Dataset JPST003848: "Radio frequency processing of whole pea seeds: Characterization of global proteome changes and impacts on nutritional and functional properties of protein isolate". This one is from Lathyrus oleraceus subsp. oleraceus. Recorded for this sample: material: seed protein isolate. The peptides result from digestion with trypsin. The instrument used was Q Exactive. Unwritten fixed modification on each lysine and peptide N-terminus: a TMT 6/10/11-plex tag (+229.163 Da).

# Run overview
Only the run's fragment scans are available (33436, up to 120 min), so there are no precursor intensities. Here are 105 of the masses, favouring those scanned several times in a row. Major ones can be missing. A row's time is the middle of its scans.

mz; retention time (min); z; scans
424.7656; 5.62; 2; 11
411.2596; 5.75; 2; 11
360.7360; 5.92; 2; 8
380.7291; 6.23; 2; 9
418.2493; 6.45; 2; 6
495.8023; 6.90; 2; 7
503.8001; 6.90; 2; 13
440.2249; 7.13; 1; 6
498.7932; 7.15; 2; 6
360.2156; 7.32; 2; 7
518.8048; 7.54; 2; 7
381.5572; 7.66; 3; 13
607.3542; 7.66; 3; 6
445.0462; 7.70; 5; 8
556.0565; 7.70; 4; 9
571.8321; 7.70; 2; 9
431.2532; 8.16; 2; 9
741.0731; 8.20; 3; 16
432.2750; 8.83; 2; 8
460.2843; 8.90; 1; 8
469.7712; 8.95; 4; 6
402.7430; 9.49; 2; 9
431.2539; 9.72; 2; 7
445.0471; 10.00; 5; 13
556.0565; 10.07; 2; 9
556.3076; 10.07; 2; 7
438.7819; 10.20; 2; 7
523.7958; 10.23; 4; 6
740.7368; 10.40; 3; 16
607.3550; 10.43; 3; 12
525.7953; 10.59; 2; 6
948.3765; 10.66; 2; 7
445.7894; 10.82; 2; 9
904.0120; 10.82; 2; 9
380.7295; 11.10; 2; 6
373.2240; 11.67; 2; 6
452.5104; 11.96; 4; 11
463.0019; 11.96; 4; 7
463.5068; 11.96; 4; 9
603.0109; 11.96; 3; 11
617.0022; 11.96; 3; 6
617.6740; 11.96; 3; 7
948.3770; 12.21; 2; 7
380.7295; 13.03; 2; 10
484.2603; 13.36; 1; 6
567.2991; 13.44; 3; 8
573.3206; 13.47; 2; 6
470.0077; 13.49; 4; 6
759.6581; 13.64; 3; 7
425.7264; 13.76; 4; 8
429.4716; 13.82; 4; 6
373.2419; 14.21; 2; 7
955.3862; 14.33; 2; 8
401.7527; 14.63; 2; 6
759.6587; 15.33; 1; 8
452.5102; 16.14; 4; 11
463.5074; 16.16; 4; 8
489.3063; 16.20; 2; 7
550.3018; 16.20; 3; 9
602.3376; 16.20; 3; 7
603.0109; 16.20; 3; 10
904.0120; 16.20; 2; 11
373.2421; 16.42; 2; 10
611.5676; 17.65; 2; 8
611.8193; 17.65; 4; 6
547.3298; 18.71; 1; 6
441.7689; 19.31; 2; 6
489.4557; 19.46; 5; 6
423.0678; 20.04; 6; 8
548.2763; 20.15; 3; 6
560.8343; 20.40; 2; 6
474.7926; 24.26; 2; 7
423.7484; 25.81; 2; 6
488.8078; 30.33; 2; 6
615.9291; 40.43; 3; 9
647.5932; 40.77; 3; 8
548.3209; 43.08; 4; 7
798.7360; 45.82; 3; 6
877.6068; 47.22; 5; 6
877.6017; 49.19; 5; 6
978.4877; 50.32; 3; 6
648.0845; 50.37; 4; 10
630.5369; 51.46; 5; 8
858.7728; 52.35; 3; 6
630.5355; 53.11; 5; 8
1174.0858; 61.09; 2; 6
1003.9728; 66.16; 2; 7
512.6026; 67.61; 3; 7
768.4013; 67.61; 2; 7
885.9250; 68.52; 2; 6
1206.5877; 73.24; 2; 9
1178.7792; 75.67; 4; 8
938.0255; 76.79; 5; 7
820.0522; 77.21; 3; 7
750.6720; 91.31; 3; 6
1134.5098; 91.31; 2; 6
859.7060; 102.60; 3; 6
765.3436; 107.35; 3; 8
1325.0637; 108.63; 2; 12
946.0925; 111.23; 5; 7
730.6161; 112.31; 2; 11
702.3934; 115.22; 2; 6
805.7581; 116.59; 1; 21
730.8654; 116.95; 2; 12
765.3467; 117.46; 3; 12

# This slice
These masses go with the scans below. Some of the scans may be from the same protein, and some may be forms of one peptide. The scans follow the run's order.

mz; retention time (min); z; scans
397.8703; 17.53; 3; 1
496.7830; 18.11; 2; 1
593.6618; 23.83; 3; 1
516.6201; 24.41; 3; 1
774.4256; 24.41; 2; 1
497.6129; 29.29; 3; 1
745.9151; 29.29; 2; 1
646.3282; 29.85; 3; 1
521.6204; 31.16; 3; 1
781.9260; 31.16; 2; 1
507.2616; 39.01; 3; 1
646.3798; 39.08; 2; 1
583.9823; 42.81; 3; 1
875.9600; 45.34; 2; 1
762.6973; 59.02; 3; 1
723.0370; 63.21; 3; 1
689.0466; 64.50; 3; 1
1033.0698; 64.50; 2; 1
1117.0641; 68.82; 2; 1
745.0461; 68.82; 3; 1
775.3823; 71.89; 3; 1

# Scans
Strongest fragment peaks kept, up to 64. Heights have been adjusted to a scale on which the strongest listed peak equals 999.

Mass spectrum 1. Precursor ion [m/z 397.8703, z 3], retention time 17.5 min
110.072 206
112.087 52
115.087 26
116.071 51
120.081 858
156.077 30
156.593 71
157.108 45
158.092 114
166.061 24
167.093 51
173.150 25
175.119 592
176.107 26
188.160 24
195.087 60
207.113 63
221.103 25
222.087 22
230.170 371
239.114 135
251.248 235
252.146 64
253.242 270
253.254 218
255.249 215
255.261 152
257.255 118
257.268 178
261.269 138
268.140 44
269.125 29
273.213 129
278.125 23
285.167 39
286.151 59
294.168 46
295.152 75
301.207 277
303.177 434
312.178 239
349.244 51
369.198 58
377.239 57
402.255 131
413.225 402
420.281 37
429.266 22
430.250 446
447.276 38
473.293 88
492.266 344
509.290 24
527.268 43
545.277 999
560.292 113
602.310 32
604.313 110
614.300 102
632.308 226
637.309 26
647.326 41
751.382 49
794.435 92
Best hit: AEDSFTHR
Probability correct: 0.99
Interpreted peaks:
b3	545.28
Imm-F	120.08
y1	175.12
b2	430.25
y3	413.23
intact tag	230.17
b1	301.21
y2	312.18
b4	632.31
Imm-H	110.07
int(TH)	239.11
a2	402.26
a1	273.21
y1-NH3	158.09
y4	560.29
a4	604.31
b4-H2O	614.30
y2-NH3	295.15
y2++	156.59
Imm-R-NH3	112.09
y2-H2O	294.17
y1-H2O	157.11
b3-H2O	527.27
y5	647.33
int(TH-H2O)	221.10

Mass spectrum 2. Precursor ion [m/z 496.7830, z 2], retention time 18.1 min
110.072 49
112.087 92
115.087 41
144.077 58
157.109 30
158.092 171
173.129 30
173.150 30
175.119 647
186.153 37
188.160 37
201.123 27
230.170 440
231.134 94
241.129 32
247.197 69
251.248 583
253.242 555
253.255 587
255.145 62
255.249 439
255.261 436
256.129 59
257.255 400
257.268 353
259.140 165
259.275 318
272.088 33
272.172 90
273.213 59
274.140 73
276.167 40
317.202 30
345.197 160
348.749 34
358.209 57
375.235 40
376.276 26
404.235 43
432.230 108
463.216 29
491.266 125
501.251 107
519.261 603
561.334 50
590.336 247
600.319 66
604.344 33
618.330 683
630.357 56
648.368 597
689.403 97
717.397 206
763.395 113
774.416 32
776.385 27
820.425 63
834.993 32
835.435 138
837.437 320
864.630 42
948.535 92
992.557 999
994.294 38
Best hit: DSSVVTR
Probability correct: 0.99
Interpreted peaks:
prec	992.56
b4	618.33
y1	175.12
b3	519.26
y6	648.37
intact tag	230.17
a4	590.34
b5	717.40
y1-NH3	158.09
y2-NH3	259.14
b1	345.20
a3	491.27
b2	432.23
b3-H2O	501.25
a5	689.40
Imm-R-NH3	112.09
int(SSV)	274.14
b4-H2O	600.32
int(SSV-H2O)	256.13
y3-NH3	358.21
y6-H2O	630.36
y5	561.33
a2	404.24
y3	375.24
y2	276.17
y1-H2O	157.11
a1	317.20

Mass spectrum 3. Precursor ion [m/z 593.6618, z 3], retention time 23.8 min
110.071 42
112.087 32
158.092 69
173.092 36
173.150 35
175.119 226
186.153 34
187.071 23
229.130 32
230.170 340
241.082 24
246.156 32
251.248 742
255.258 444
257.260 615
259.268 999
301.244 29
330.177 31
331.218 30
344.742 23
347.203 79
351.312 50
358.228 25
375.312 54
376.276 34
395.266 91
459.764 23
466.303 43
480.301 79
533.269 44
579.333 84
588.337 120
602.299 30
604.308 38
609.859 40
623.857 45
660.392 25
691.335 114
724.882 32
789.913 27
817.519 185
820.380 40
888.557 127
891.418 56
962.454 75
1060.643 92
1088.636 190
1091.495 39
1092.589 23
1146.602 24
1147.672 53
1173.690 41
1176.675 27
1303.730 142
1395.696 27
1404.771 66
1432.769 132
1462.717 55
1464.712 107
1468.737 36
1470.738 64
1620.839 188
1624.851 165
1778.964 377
Best hit: TKEAAESAGETAR
Probability correct: 0.99
Interpreted peaks:
prec	1778.96
intact tag	230.17
y1	175.12
b6	1088.64
b3	817.52
b9	1303.73
b10	1432.77
b4	888.56
b7++	588.34
y7	691.34
a6	1060.64
b7-H2O++	579.33
y3	347.20
b5++	480.30
y10	962.45
y1-NH3	158.09
a10	1404.77
y9	891.42
b8++	623.86
y5	533.27
y8	820.38
y11	1091.50
y6	604.31
y2-NH3	229.13
y12++	724.88
Imm-R-NH3	112.09
y2	246.16
y3-NH3	330.18
b1	331.22
b2++	344.74

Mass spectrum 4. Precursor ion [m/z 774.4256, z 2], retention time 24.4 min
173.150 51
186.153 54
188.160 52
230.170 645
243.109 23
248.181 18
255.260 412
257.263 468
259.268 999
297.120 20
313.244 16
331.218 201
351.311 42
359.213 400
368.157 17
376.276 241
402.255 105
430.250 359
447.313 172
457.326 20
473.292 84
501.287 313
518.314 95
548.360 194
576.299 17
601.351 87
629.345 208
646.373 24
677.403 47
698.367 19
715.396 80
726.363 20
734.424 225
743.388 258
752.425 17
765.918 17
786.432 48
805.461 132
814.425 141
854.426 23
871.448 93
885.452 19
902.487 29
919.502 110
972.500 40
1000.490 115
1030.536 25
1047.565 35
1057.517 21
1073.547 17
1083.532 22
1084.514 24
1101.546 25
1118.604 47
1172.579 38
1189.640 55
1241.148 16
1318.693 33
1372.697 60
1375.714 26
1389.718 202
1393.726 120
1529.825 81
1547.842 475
Best hit: EAAQNAGETAK
Probability correct: 0.99
Interpreted peaks:
intact tag	230.17
prec	1547.84
b1	359.21
b2	430.25
b3	501.29
b5	743.39
y1	376.28
y5	734.42
b4	629.35
a1	331.22
y3	548.36
y2	447.31
b6	814.43
y6	805.46
b8	1000.49
y7	919.50
a2	402.26
b7	871.45
a4	601.35
a3	473.29
a5	715.40
y10	1189.64
a6	786.43
y4	677.40
y9	1118.60
a8	972.50
b10	1172.58
y8	1047.57
b9	1101.55
y8-NH3	1030.54
b9-NH3	1084.51
b7-NH3	854.43
int(QN)	243.11
b9-H2O	1083.53
b5-NH3	726.36
prec-NH3++	765.92
a9	1073.55

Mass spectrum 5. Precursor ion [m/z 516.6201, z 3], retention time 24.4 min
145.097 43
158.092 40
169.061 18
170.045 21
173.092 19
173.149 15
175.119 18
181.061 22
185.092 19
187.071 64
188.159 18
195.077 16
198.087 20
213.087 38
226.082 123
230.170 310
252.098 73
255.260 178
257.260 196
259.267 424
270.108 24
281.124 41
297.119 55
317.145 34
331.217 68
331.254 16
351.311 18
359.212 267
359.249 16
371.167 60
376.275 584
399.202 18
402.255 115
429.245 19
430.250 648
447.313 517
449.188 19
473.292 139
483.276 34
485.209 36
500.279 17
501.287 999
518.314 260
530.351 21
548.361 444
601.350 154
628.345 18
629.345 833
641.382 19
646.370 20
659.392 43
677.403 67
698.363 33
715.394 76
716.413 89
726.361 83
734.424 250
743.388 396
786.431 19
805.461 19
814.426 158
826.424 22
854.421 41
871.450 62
The same neutral mass as scan 4, in a different charge state and at about the same time. The peaks in common include that scan's b6, b7, y1, y2, y3, y4, y5 and y6.
Best hit: EAAQNAGETAK
Probability correct: 0.99
Interpreted peaks:
b3	501.29
b4	629.35
b2	430.25
y1	376.28
y2	447.31
y3	548.36
b5	743.39
intact tag	230.17
b1	359.21
y5	734.42
b6	814.43
a4	601.35
a3	473.29
a2	402.26
y5-H2O	716.41
b5-NH3	726.36
a5	715.39
a1	331.22
y4	677.40
int(GE)	187.07
b7	871.45
int(QNAG)	371.17
y4-H2O	659.39
int(TA-CO)	145.10
b7-NH3	854.42
b3-H2O	483.28
y3-H2O	530.35
y6	805.46
int(TA)	173.09
a6	786.43
int(GE-H2O)	169.06
y1-NH3	359.25

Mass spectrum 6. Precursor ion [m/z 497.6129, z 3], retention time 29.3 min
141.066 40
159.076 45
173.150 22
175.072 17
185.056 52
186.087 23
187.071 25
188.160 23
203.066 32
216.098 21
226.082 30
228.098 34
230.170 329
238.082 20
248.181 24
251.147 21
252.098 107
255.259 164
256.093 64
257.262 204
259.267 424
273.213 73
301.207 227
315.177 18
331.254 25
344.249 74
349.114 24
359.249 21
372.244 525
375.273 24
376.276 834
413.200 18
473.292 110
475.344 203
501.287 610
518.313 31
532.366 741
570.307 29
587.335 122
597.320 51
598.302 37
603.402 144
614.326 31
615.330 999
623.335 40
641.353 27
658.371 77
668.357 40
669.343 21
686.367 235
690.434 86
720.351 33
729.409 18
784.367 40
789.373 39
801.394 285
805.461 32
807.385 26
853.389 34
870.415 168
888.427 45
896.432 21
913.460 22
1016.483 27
Best hit: AAENADSAGVK
Probability correct: 0.99
Interpreted peaks:
b4	615.33
y1	376.28
y3	532.37
b3	501.29
b2	372.24
intact tag	230.17
b6	801.39
b5	686.37
b1	301.21
y2	475.34
b7-H2O	870.42
y4	603.40
a4	587.34
a3	473.29
y5	690.43
a5	658.37
a2	344.25
a1	273.21
int(DS-H2O)	185.06
b4-H2O	597.32
int(SA)	159.08
b7	888.43
b5-H2O	668.36
int(SA-H2O)	141.07
b6-NH3	784.37
b4-NH3	598.30
int(DS)	203.07
y6	805.46
b9	1016.48
int(AD)	187.07
int(NA)	186.09
int(SAG)	216.10
y1-NH3	359.25
b5-NH3	669.34
int(DS-CO)	175.07

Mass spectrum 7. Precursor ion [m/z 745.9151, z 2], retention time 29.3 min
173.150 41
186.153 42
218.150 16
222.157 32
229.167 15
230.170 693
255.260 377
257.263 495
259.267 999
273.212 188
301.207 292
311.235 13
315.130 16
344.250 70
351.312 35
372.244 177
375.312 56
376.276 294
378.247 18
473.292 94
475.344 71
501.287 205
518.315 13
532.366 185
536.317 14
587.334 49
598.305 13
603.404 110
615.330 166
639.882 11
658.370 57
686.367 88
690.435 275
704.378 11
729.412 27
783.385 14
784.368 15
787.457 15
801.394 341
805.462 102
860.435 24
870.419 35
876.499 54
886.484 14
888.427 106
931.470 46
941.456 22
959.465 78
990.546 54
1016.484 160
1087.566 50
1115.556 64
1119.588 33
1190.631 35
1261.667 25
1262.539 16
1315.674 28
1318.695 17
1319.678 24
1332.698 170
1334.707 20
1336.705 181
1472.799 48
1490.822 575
Same neutral mass as scan 6, at another charge and at about the same time. Shared peaks include scan 6's b7, b9, y1, y2, y3, y4, y5 and y6.
Best hit: AAENADSAGVK
Probability correct: 0.99
Interpreted peaks:
intact tag	230.17
prec	1490.82
b6	801.39
y1	376.28
b1	301.21
y5	690.44
b3	501.29
a1	273.21
y3	532.37
b2	372.24
b4	615.33
b9	1016.48
y4	603.40
b7	888.43
y6	805.46
a3	473.29
b5	686.37
b8	959.47
y2	475.34
a2	344.25
b10	1115.56
a5	658.37
y7	876.50
y8	990.55
a10	1087.57
a4	587.33
a8	931.47
y10	1190.63
b7-H2O	870.42
y9	1119.59
a7	860.44
b8-H2O	941.46
int(AEN)	315.13
b6-NH3	784.37
y6-H2O	787.46
b6-H2O	783.39
b4-NH3	598.31

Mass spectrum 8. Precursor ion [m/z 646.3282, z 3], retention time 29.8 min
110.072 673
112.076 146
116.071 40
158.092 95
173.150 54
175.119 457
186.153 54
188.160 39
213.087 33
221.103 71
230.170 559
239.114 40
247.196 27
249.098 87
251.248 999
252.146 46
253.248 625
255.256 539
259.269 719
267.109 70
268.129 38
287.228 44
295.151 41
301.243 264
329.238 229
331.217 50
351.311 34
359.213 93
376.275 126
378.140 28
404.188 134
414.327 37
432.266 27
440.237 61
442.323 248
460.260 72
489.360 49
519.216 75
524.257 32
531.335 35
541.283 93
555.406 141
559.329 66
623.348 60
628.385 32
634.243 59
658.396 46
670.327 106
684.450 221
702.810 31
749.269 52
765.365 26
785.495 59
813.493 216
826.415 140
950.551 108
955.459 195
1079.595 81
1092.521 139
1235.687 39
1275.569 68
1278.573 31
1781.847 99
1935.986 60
Best hit: ETVVGKDDDDNDR isolated at M+1
Probability correct: 0.90
Interpreted peaks:
intact tag	230.17
y1	175.12
y3	404.19
y1-NH3	158.09
b1	359.21
y4	519.22
b2	460.26
b3	559.33
y5	634.24
y6	749.27
a1	331.22
b4	658.40
a3	531.34
y9	1278.57
a2	432.27

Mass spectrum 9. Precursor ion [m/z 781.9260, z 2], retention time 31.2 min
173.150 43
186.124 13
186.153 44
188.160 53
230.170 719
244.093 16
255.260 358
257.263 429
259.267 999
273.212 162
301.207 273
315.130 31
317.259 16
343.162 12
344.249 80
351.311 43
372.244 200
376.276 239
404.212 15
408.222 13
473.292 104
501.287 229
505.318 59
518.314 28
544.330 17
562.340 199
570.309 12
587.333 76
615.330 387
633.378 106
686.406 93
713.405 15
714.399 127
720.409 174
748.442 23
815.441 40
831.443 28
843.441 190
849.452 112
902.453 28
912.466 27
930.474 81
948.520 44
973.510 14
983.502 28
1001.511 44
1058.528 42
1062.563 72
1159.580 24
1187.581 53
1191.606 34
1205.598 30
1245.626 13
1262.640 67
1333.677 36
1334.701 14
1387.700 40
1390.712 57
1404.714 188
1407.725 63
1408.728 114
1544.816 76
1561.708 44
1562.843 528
Best hit: AAENVESAGEK
Probability correct: 0.99
Interpreted peaks:
intact tag	230.17
prec	1562.84
b4	615.33
b1	301.21
y1	376.28
b3	501.29
b2	372.24
y3	562.34
b6	843.44
y5	720.41
a1	273.21
b5	714.40
y6	849.45
y4	633.38
a3	473.29
a5	686.41
b7	930.47
a2	344.25
a4	587.33
y8	1062.56
y10	1262.64
y2	505.32
b10	1187.58
y7	948.52
b8	1001.51
b9	1058.53
a6	815.44
y9	1191.61
int(AEN)	315.13
b8-H2O	983.50
y6-H2O	831.44
b7-H2O	912.47
a10	1159.58
y3-H2O	544.33
int(EN)	244.09
a8	973.51
y10-NH3	1245.63
int(ENV)	343.16

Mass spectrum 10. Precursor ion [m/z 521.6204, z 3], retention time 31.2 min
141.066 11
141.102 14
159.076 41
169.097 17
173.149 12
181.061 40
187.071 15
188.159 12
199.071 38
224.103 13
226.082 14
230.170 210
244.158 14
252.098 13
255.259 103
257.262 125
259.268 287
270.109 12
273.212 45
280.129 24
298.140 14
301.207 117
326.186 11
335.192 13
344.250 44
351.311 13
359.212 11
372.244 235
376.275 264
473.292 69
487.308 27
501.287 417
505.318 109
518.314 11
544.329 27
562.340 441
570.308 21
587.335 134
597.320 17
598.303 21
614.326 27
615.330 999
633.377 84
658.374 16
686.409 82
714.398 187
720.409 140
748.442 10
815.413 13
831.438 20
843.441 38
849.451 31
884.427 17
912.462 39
Same neutral mass as scan 9, at another charge and at about the same time. Recurring here: that scan's b5, b6, y1, y2, y3, y4, y5 and y6.
Best hit: AAENVESAGEK
Probability correct: 0.99
Interpreted peaks:
b4	615.33
y3	562.34
b3	501.29
y1	376.28
b2	372.24
intact tag	230.17
b5	714.40
y5	720.41
a4	587.34
b1	301.21
y2	505.32
y4	633.38
a3	473.29
a1	273.21
a2	344.25
int(SA)	159.08
b7-H2O	912.46
b6	843.44
y6	849.45
y2-H2O	487.31
y3-H2O	544.33
b4-NH3	598.30
y6-H2O	831.44
b4-H2O	597.32
int(GE)	187.07
y2-H2O++	244.16
int(SA-H2O)	141.07

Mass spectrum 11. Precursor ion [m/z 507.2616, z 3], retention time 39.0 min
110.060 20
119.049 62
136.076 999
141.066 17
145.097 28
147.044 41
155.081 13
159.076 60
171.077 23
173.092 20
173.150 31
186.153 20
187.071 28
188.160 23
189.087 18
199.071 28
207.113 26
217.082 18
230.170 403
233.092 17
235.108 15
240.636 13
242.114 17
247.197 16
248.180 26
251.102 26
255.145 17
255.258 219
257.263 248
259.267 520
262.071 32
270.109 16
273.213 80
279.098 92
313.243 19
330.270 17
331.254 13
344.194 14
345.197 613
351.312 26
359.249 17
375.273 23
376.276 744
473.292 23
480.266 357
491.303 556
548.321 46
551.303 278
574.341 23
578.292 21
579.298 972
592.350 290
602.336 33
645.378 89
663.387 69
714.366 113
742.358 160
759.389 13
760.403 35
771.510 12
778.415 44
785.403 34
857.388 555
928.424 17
Best hit: DYAYDATDK
Probability correct: 0.99
Interpreted peaks:
Imm-Y	136.08
b3	579.30
y1	376.28
b1	345.20
y2	491.30
b5	857.39
intact tag	230.17
a2	480.27
y3	592.35
a3	551.30
b4	742.36
a4	714.37
int(YD)	279.10
y4-H2O	645.38
y4	663.39
int(DA-CO)	159.08
y5	778.42
y5-H2O	760.40
int(TD-H2O)	199.07
int(AT-CO)	145.10
int(DA)	187.07
int(YA-CO)	207.11
int(YD-CO)	251.10
y3-H2O	574.34
y2-H2O	473.29
int(AT)	173.09
int(TD-CO)	189.09
int(TD)	217.08
b6	928.42
y1-NH3	359.25
int(YA)	235.11
int(AT-H2O)	155.08

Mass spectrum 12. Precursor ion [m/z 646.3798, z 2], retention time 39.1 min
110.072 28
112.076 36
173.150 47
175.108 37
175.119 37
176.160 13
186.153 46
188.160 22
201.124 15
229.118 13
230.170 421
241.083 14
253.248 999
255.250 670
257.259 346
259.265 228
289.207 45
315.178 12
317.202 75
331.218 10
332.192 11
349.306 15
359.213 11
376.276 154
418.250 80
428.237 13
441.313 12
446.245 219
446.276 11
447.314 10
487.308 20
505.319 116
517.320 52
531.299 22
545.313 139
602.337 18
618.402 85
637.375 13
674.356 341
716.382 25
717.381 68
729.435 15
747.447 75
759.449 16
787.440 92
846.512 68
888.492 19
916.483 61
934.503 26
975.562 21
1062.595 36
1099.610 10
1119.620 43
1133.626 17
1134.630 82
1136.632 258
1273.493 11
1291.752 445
Best hit: SEVEIEK
Probability correct: 0.95
Interpreted peaks:
prec	1291.75
intact tag	230.17
b4	674.36
b2	446.25
y1	376.28
b3	545.31
y2	505.32
b5	787.44
y3	618.40
a2	418.25
b1	317.20
y4	747.45
y5	846.51
b6	916.48
a3	517.32
a1	289.21
y6	975.56
y2-H2O	487.31
a6	888.49
a5	759.45
y4-H2O	729.44
prec-H2O++	637.38
b2-H2O	428.24

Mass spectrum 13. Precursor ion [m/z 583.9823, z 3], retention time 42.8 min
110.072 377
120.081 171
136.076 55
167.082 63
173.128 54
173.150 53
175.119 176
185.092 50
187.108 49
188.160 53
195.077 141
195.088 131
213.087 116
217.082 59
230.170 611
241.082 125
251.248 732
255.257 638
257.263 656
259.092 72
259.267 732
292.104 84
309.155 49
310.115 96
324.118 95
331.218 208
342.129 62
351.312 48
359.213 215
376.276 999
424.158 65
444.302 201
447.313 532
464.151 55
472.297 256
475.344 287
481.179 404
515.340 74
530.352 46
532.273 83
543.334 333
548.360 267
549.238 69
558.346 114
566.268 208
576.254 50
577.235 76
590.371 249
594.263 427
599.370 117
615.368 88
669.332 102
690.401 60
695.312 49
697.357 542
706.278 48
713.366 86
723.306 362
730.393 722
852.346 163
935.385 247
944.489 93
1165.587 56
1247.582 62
Best hit: TLNGDVDSEDVK
Probability correct: 0.99
Interpreted peaks:
y1	376.28
b5	730.39
intact tag	230.17
y2	475.34
y3	590.37
b1	331.22
b2	444.30
b3	558.35
b7	944.49
b4	615.37
b5-NH3	713.37
a3	530.35

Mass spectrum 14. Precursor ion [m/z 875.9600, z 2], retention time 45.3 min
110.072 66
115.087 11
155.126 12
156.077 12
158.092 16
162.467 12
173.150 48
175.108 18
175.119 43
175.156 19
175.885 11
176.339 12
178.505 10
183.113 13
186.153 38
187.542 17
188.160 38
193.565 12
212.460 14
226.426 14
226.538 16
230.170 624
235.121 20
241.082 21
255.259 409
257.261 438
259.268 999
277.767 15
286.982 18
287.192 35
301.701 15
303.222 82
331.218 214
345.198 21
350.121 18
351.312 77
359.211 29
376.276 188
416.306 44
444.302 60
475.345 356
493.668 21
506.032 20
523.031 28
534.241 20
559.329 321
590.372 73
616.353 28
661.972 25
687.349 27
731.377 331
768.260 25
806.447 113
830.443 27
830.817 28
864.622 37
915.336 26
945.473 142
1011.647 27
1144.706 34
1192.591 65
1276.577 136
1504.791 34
Relative to scan 13, the neutral mass is about 0.98 Da heavier. The peaks in common include scan 13's b1, b2, y1, y2 and y3. Moved by the same mass: that scan's b3 to 559.33, b4 to 616.35, b5 to 731.38, b7 to 945.47.
Best hit: TLN(+0.98)GDVDSEDVK
Probability correct: 0.99
Interpreted peaks:
intact tag	230.17
y2	475.35
b5	731.38
b3	559.33
b1	331.22
y1	376.28
b7	945.47
b10	1276.58
y5	806.45
a1	303.22
y3	590.37
y9	1192.59
b2	444.30
a2	416.31
b4	616.35
b6	830.44

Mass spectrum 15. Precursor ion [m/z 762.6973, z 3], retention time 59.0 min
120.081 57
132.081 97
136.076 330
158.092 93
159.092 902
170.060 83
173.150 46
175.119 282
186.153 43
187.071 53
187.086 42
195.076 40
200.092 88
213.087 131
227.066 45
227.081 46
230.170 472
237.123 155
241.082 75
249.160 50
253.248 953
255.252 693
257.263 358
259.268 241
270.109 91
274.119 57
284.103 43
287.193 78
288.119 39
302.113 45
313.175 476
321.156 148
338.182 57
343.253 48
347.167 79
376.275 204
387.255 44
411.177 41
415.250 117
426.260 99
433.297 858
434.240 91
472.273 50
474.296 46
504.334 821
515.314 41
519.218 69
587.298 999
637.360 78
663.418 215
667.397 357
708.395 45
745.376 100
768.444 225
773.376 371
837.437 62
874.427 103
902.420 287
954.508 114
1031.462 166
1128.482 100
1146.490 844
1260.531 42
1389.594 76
Best hit: GQGDWEEDWGETYAGK
Probability correct: 0.99
Interpreted peaks:
b4	587.30
Imm-W	159.09
y2	433.30
b8	1146.49
y3	504.33
intact tag	230.17
b5	773.38
y4	667.40
Imm-Y	136.08
b6	902.42
y5	768.44
y1	376.28
b7	1031.46
b2	415.25
y7	954.51
a6	874.43
b8-H2O	1128.48
int(GET-H2O)	270.11
b1	287.19
b10	1389.59
int(DW-CO)	274.12
int(GE)	187.07
b3	472.27
int(DW)	302.11
a2	387.26
int(GET)	288.12

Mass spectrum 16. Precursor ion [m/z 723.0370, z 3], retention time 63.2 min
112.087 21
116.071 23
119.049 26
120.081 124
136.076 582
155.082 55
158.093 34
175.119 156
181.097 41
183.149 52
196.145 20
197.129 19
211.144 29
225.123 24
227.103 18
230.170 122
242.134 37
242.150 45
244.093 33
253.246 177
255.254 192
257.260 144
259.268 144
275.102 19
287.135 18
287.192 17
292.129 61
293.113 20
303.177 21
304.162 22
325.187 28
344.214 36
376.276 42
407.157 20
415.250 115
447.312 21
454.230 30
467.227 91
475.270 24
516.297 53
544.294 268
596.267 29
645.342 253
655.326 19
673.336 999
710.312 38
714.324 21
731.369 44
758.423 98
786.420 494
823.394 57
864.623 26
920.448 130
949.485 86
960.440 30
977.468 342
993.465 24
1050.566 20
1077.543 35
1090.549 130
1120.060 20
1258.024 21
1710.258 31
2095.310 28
Best hit: GGAEEIYQLGPLNEYER
Probability correct: 0.99
Interpreted peaks:
b5	673.34
Imm-Y	136.08
b6	786.42
y8	977.47
b4	544.29
a5	645.34
y1	175.12
y7	920.45
y9	1090.55
intact tag	230.17
b3	415.25
a6	758.42
y3	467.23
b7	949.49
int(YQ)	292.13
y6	823.39
int(GP)	155.08
a4	516.30
int(PL-CO)	183.15
int(QL)	242.15
y5	710.31
b2	344.21
b8	1077.54
y1-NH3	158.09
int(NE)	244.09
int(PLNE)	454.23
y8-NH3	960.44
int(PL)	211.14
y4	596.27
int(PLN)	325.19
y2	304.16
Imm-R-NH3	112.09
int(EY)	293.11
int(NEY)	407.16
b5-H2O	655.33
int(EY-H2O)	275.10
y2-NH3	287.14
b1	287.19

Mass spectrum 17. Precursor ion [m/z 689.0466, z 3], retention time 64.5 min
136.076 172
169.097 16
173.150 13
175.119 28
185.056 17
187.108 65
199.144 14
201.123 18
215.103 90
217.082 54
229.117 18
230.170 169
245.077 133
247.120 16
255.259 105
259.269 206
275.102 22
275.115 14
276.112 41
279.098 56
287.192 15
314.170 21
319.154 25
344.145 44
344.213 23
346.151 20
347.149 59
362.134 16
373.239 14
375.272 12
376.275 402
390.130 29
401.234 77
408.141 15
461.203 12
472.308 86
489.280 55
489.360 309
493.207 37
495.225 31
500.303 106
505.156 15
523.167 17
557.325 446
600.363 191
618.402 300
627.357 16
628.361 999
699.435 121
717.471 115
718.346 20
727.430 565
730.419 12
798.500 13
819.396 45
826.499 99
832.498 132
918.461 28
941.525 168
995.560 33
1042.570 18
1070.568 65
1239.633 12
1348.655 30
Best hit: GGGVGAVVDEYDVELK
Probability correct: 0.99
Interpreted peaks:
b6	628.36
b7	727.43
b5	557.33
y1	376.28
y2	489.36
y3	618.40
a6	600.36
Imm-Y	136.08
intact tag	230.17
b9	941.53
int(DE)	245.08
y5	832.50
a7	699.44
y4	717.47
b4	500.30
b8	826.50
int(VD)	215.10
a4	472.31
b3	401.23
b10	1070.57
int(VD-CO)	187.11
int(YD)	279.10
y6-H2O++	489.28
int(DE-CO)	217.08
int(VDE)	344.15
y6	995.56
b12	1348.66
int(DEY-H2O)	390.13
b2	344.21
int(VVD)	314.17
int(VE)	229.12
int(VE-CO)	201.12
a10	1042.57
int(DEYD)	523.17
b1	287.19
int(DEY)	408.14
a3	373.24
int(VV)	199.14
a8	798.50
y8	1239.63

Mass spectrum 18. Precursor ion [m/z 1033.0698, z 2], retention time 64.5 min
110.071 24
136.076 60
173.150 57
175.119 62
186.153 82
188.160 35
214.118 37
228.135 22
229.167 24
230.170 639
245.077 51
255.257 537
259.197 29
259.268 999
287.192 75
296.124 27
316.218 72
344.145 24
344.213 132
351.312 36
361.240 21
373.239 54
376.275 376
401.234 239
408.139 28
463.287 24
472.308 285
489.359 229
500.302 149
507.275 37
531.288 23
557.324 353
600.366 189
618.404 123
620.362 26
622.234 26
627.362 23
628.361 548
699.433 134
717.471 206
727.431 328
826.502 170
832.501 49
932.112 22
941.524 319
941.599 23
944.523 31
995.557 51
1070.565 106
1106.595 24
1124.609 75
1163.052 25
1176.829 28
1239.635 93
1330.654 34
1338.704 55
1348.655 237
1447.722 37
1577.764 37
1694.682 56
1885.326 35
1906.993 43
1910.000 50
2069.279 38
The same neutral mass as scan 17, in a different charge state and at about the same time. Shared peaks include scan 17's b12, y1, y2, y3, y4, y5, y6 and y8.
Best hit: GGGVGAVVDEYDVELK
Probability correct: 0.99
Interpreted peaks:
intact tag	230.17
b6	628.36
y1	376.28
b5	557.32
b7	727.43
b9	941.52
a4	472.31
b3	401.23
b12	1348.66
y2	489.36
y4	717.47
a6	600.37
b8	826.50
b4	500.30
a7	699.43
b2	344.21
y3	618.40
b10	1070.57
y8	1239.64
y7	1124.61
b1	287.19
a2	316.22
Imm-Y	136.08
y9	1338.70
a3	373.24
y6	995.56
int(DE)	245.08
y5	832.50
int(GGV)	214.12
b13	1447.72
b12-H2O	1330.65
a1	259.20
int(DEY)	408.14
y7-H2O	1106.60
int(VDE)	344.15
int(VGA)	228.14

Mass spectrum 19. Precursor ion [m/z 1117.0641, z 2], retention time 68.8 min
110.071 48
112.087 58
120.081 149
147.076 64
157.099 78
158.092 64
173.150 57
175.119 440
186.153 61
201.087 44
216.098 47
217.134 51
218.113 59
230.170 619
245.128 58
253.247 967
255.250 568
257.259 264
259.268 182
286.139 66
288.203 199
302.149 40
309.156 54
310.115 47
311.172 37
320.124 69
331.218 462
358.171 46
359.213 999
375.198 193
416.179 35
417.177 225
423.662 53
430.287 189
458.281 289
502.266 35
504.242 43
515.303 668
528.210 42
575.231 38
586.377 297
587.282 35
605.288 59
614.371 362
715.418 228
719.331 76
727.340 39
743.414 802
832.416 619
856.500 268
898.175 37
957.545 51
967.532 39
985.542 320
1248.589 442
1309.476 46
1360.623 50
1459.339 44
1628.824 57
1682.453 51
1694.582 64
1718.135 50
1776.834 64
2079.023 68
Best hit: EVGVEIEPFGDLNTEAER
Probability correct: 0.99
Interpreted peaks:
b1	359.21
b5	743.41
b3	515.30
intact tag	230.17
y7	832.42
a1	331.22
y11	1248.59
y1	175.12
b4	614.37
b7	985.54
a4	586.38
b2	458.28
b6	856.50
a5	715.42
int(PFGD)	417.18
y3	375.20
a2	430.29
Imm-F	120.08
int(VG)	157.10
y6	719.33
int(FGD)	320.12
int(GVE)	286.14
y1-NH3	158.09
y5	605.29
Imm-R-NH3	112.09
int(PF)	245.13
b13	1628.82
int(PF-CO)	217.13
a7	957.55
int(NT)	216.10
y3-NH3	358.17
int(EA)	201.09
y4	504.24
int(PFG)	302.15
b7-H2O	967.53
y5-H2O	587.28
int(NTEA)	416.18

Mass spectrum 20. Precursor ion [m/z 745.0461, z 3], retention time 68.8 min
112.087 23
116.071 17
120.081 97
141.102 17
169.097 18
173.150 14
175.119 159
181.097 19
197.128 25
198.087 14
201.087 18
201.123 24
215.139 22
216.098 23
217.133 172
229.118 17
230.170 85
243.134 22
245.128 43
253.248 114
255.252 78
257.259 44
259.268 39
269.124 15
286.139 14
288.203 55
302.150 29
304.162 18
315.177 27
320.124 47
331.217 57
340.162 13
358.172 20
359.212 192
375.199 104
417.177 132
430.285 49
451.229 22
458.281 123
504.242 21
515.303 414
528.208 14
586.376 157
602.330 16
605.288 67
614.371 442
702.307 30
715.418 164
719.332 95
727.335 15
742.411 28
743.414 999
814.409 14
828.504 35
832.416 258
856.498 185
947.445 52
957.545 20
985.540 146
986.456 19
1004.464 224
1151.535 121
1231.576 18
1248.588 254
Same neutral mass as scan 19, at another charge and at about the same time. The peaks in common include scan 19's b7, y1, y3, y4, y5, y6, y7 and y11.
Best hit: EVGVEIEPFGDLNTEAER
Probability correct: 0.99
Interpreted peaks:
b5	743.41
b4	614.37
b3	515.30
y7	832.42
y11	1248.59
y9	1004.46
b1	359.21
b6	856.50
int(PF-CO)	217.13
a5	715.42
y1	175.12
a4	586.38
b7	985.54
int(PFGD)	417.18
b2	458.28
y10	1151.54
y3	375.20
Imm-F	120.08
y6	719.33
intact tag	230.17
y5	605.29
a1	331.22
y8	947.45
a2	430.29
int(FGD)	320.12
int(PF)	245.13
a6	828.50
y6-NH3	702.31
int(PFG)	302.15
int(VE-CO)	201.12
int(NT)	216.10
Imm-R-NH3	112.09
int(EI-CO)	215.14
int(EI)	243.13
y4	504.24
y3-NH3	358.17
a7	957.55
y9-H2O	986.46
int(EA)	201.09
y2	304.16
int(VE)	229.12
int(GVE)	286.14
y7-H2O	814.41
int(NT-H2O)	198.09

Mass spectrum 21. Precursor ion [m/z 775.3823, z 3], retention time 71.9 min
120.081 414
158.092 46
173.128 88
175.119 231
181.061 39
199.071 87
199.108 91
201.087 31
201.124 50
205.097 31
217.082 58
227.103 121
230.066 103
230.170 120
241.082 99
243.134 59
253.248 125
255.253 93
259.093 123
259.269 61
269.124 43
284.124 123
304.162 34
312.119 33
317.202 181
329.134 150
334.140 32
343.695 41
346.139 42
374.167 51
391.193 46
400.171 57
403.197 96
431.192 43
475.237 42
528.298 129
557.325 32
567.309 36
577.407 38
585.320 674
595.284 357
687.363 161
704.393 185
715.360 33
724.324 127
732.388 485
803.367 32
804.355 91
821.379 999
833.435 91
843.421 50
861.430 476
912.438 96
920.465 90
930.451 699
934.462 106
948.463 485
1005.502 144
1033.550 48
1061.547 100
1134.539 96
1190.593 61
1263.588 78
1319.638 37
Best hit: SPNGFESIEEALPEGFSER
Probability correct: 0.99
Interpreted peaks:
y7	821.38
b7-H2O	930.45
b4	585.32
b7	948.46
b5	732.39
b6	861.43
Imm-F	120.08
y5	595.28
y1	175.12
a5	704.39
b1	317.20
y9	1005.50
b3	528.30
y6	724.32
int(EE)	259.09
int(PEG)	284.12
int(PE)	227.10
intact tag	230.17
y8	934.46
b8	1061.55
int(EE-H2O)	241.08
y10	1134.54
int(PE-CO)	199.11
y7-NH3	804.36
a6	833.44
a7	920.47
int(SI-CO)	173.13
int(ES-H2O)	199.07
y11	1263.59
b9	1190.59
int(IE)	243.13
int(ES)	217.08
y3-NH3	374.17
int(SI)	201.12
b6-H2O	843.42
a8	1033.55
y3	391.19
y1-NH3	158.09
int(PNG)	269.12
int(PEGF)	431.19
b10	1319.64
b4-H2O	567.31
y2	304.16
b5-NH3	715.36
a4	557.33
int(GFE)	334.14
y7-H2O	803.37
int(EA)	201.09
int(GF)	205.10

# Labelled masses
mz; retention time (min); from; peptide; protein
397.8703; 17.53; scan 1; AEDSFTHR; aspartate--tRNA ligase (A0A9D4W273)
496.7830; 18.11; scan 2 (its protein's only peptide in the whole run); DSSVVTR; Fumarylacetoacetase (A0A9D5BNZ5) (rests on one peptide)
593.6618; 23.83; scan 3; TKEAAESAGETAR; Uncharacterized protein (A0A9D5BQR4)
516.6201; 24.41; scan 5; EAAQNAGETAK; Uncharacterized protein (A0A9D5BQR4)
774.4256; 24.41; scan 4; EAAQNAGETAK; Uncharacterized protein (A0A9D5BQR4)
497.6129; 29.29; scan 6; AAENADSAGVK; Uncharacterized protein (A0A9D5BQR4)
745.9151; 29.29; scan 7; AAENADSAGVK; Uncharacterized protein (A0A9D5BQR4)
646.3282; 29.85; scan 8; ETVVGKDDDDNDR isolated at M+1; Uncharacterized protein (A0A9D5BQR4)
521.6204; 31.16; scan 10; AAENVESAGEK; Uncharacterized protein (A0A9D5BQR4)
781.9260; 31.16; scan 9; AAENVESAGEK; Uncharacterized protein (A0A9D5BQR4)
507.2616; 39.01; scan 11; DYAYDATDK; Uncharacterized protein (A0A9D5BQR4)
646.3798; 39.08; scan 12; SEVEIEK; aspartate--tRNA ligase (A0A9D4W273)
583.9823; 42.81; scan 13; TLNGDVDSEDVK; Uncharacterized protein (A0A9D5BQR4)
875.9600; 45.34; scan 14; TLN(+0.98)GDVDSEDVK; Uncharacterized protein (A0A9D5BQR4)
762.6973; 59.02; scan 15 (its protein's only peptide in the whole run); GQGDWEEDWGETYAGK; acylaminoacyl-peptidase (A0A9D5A9E3) (rests on one peptide)
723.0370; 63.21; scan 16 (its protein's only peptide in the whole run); GGAEEIYQLGPLNEYER; Malate dehydrogenase (A0A9D4VM74) (rests on one peptide)
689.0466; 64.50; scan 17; GGGVGAVVDEYDVELK; Uncharacterized protein (A0A9D5BQR4)
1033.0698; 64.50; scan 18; GGGVGAVVDEYDVELK; Uncharacterized protein (A0A9D5BQR4)
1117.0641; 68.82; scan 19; EVGVEIEPFGDLNTEAER; aspartate--tRNA ligase (A0A9D4W273)
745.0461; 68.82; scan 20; EVGVEIEPFGDLNTEAER; aspartate--tRNA ligase (A0A9D4W273)
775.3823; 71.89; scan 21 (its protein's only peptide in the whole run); SPNGFESIEEALPEGFSER; Uncharacterized protein (A0A9D4X273) (rests on one peptide)

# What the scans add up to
- Scans 1, 12, 19 and 20: 3 peptides of aspartate--tRNA ligase (KIW84_060721, A0A9D4W273). These scans cover residues 194-200, 311-318 and 394-411 of its 538 residues.
- Scans 3, 4, 5, 6, 7, 8, 9, 10, 11, 13, 14, 17 and 18: 8 peptides of Uncharacterized protein (KIW84_015425, A0A9D5BQR4). These scans cover residues 84-95, 112-122, 141-151, 194-204, 214-235 and 307-335 of its 363 residues.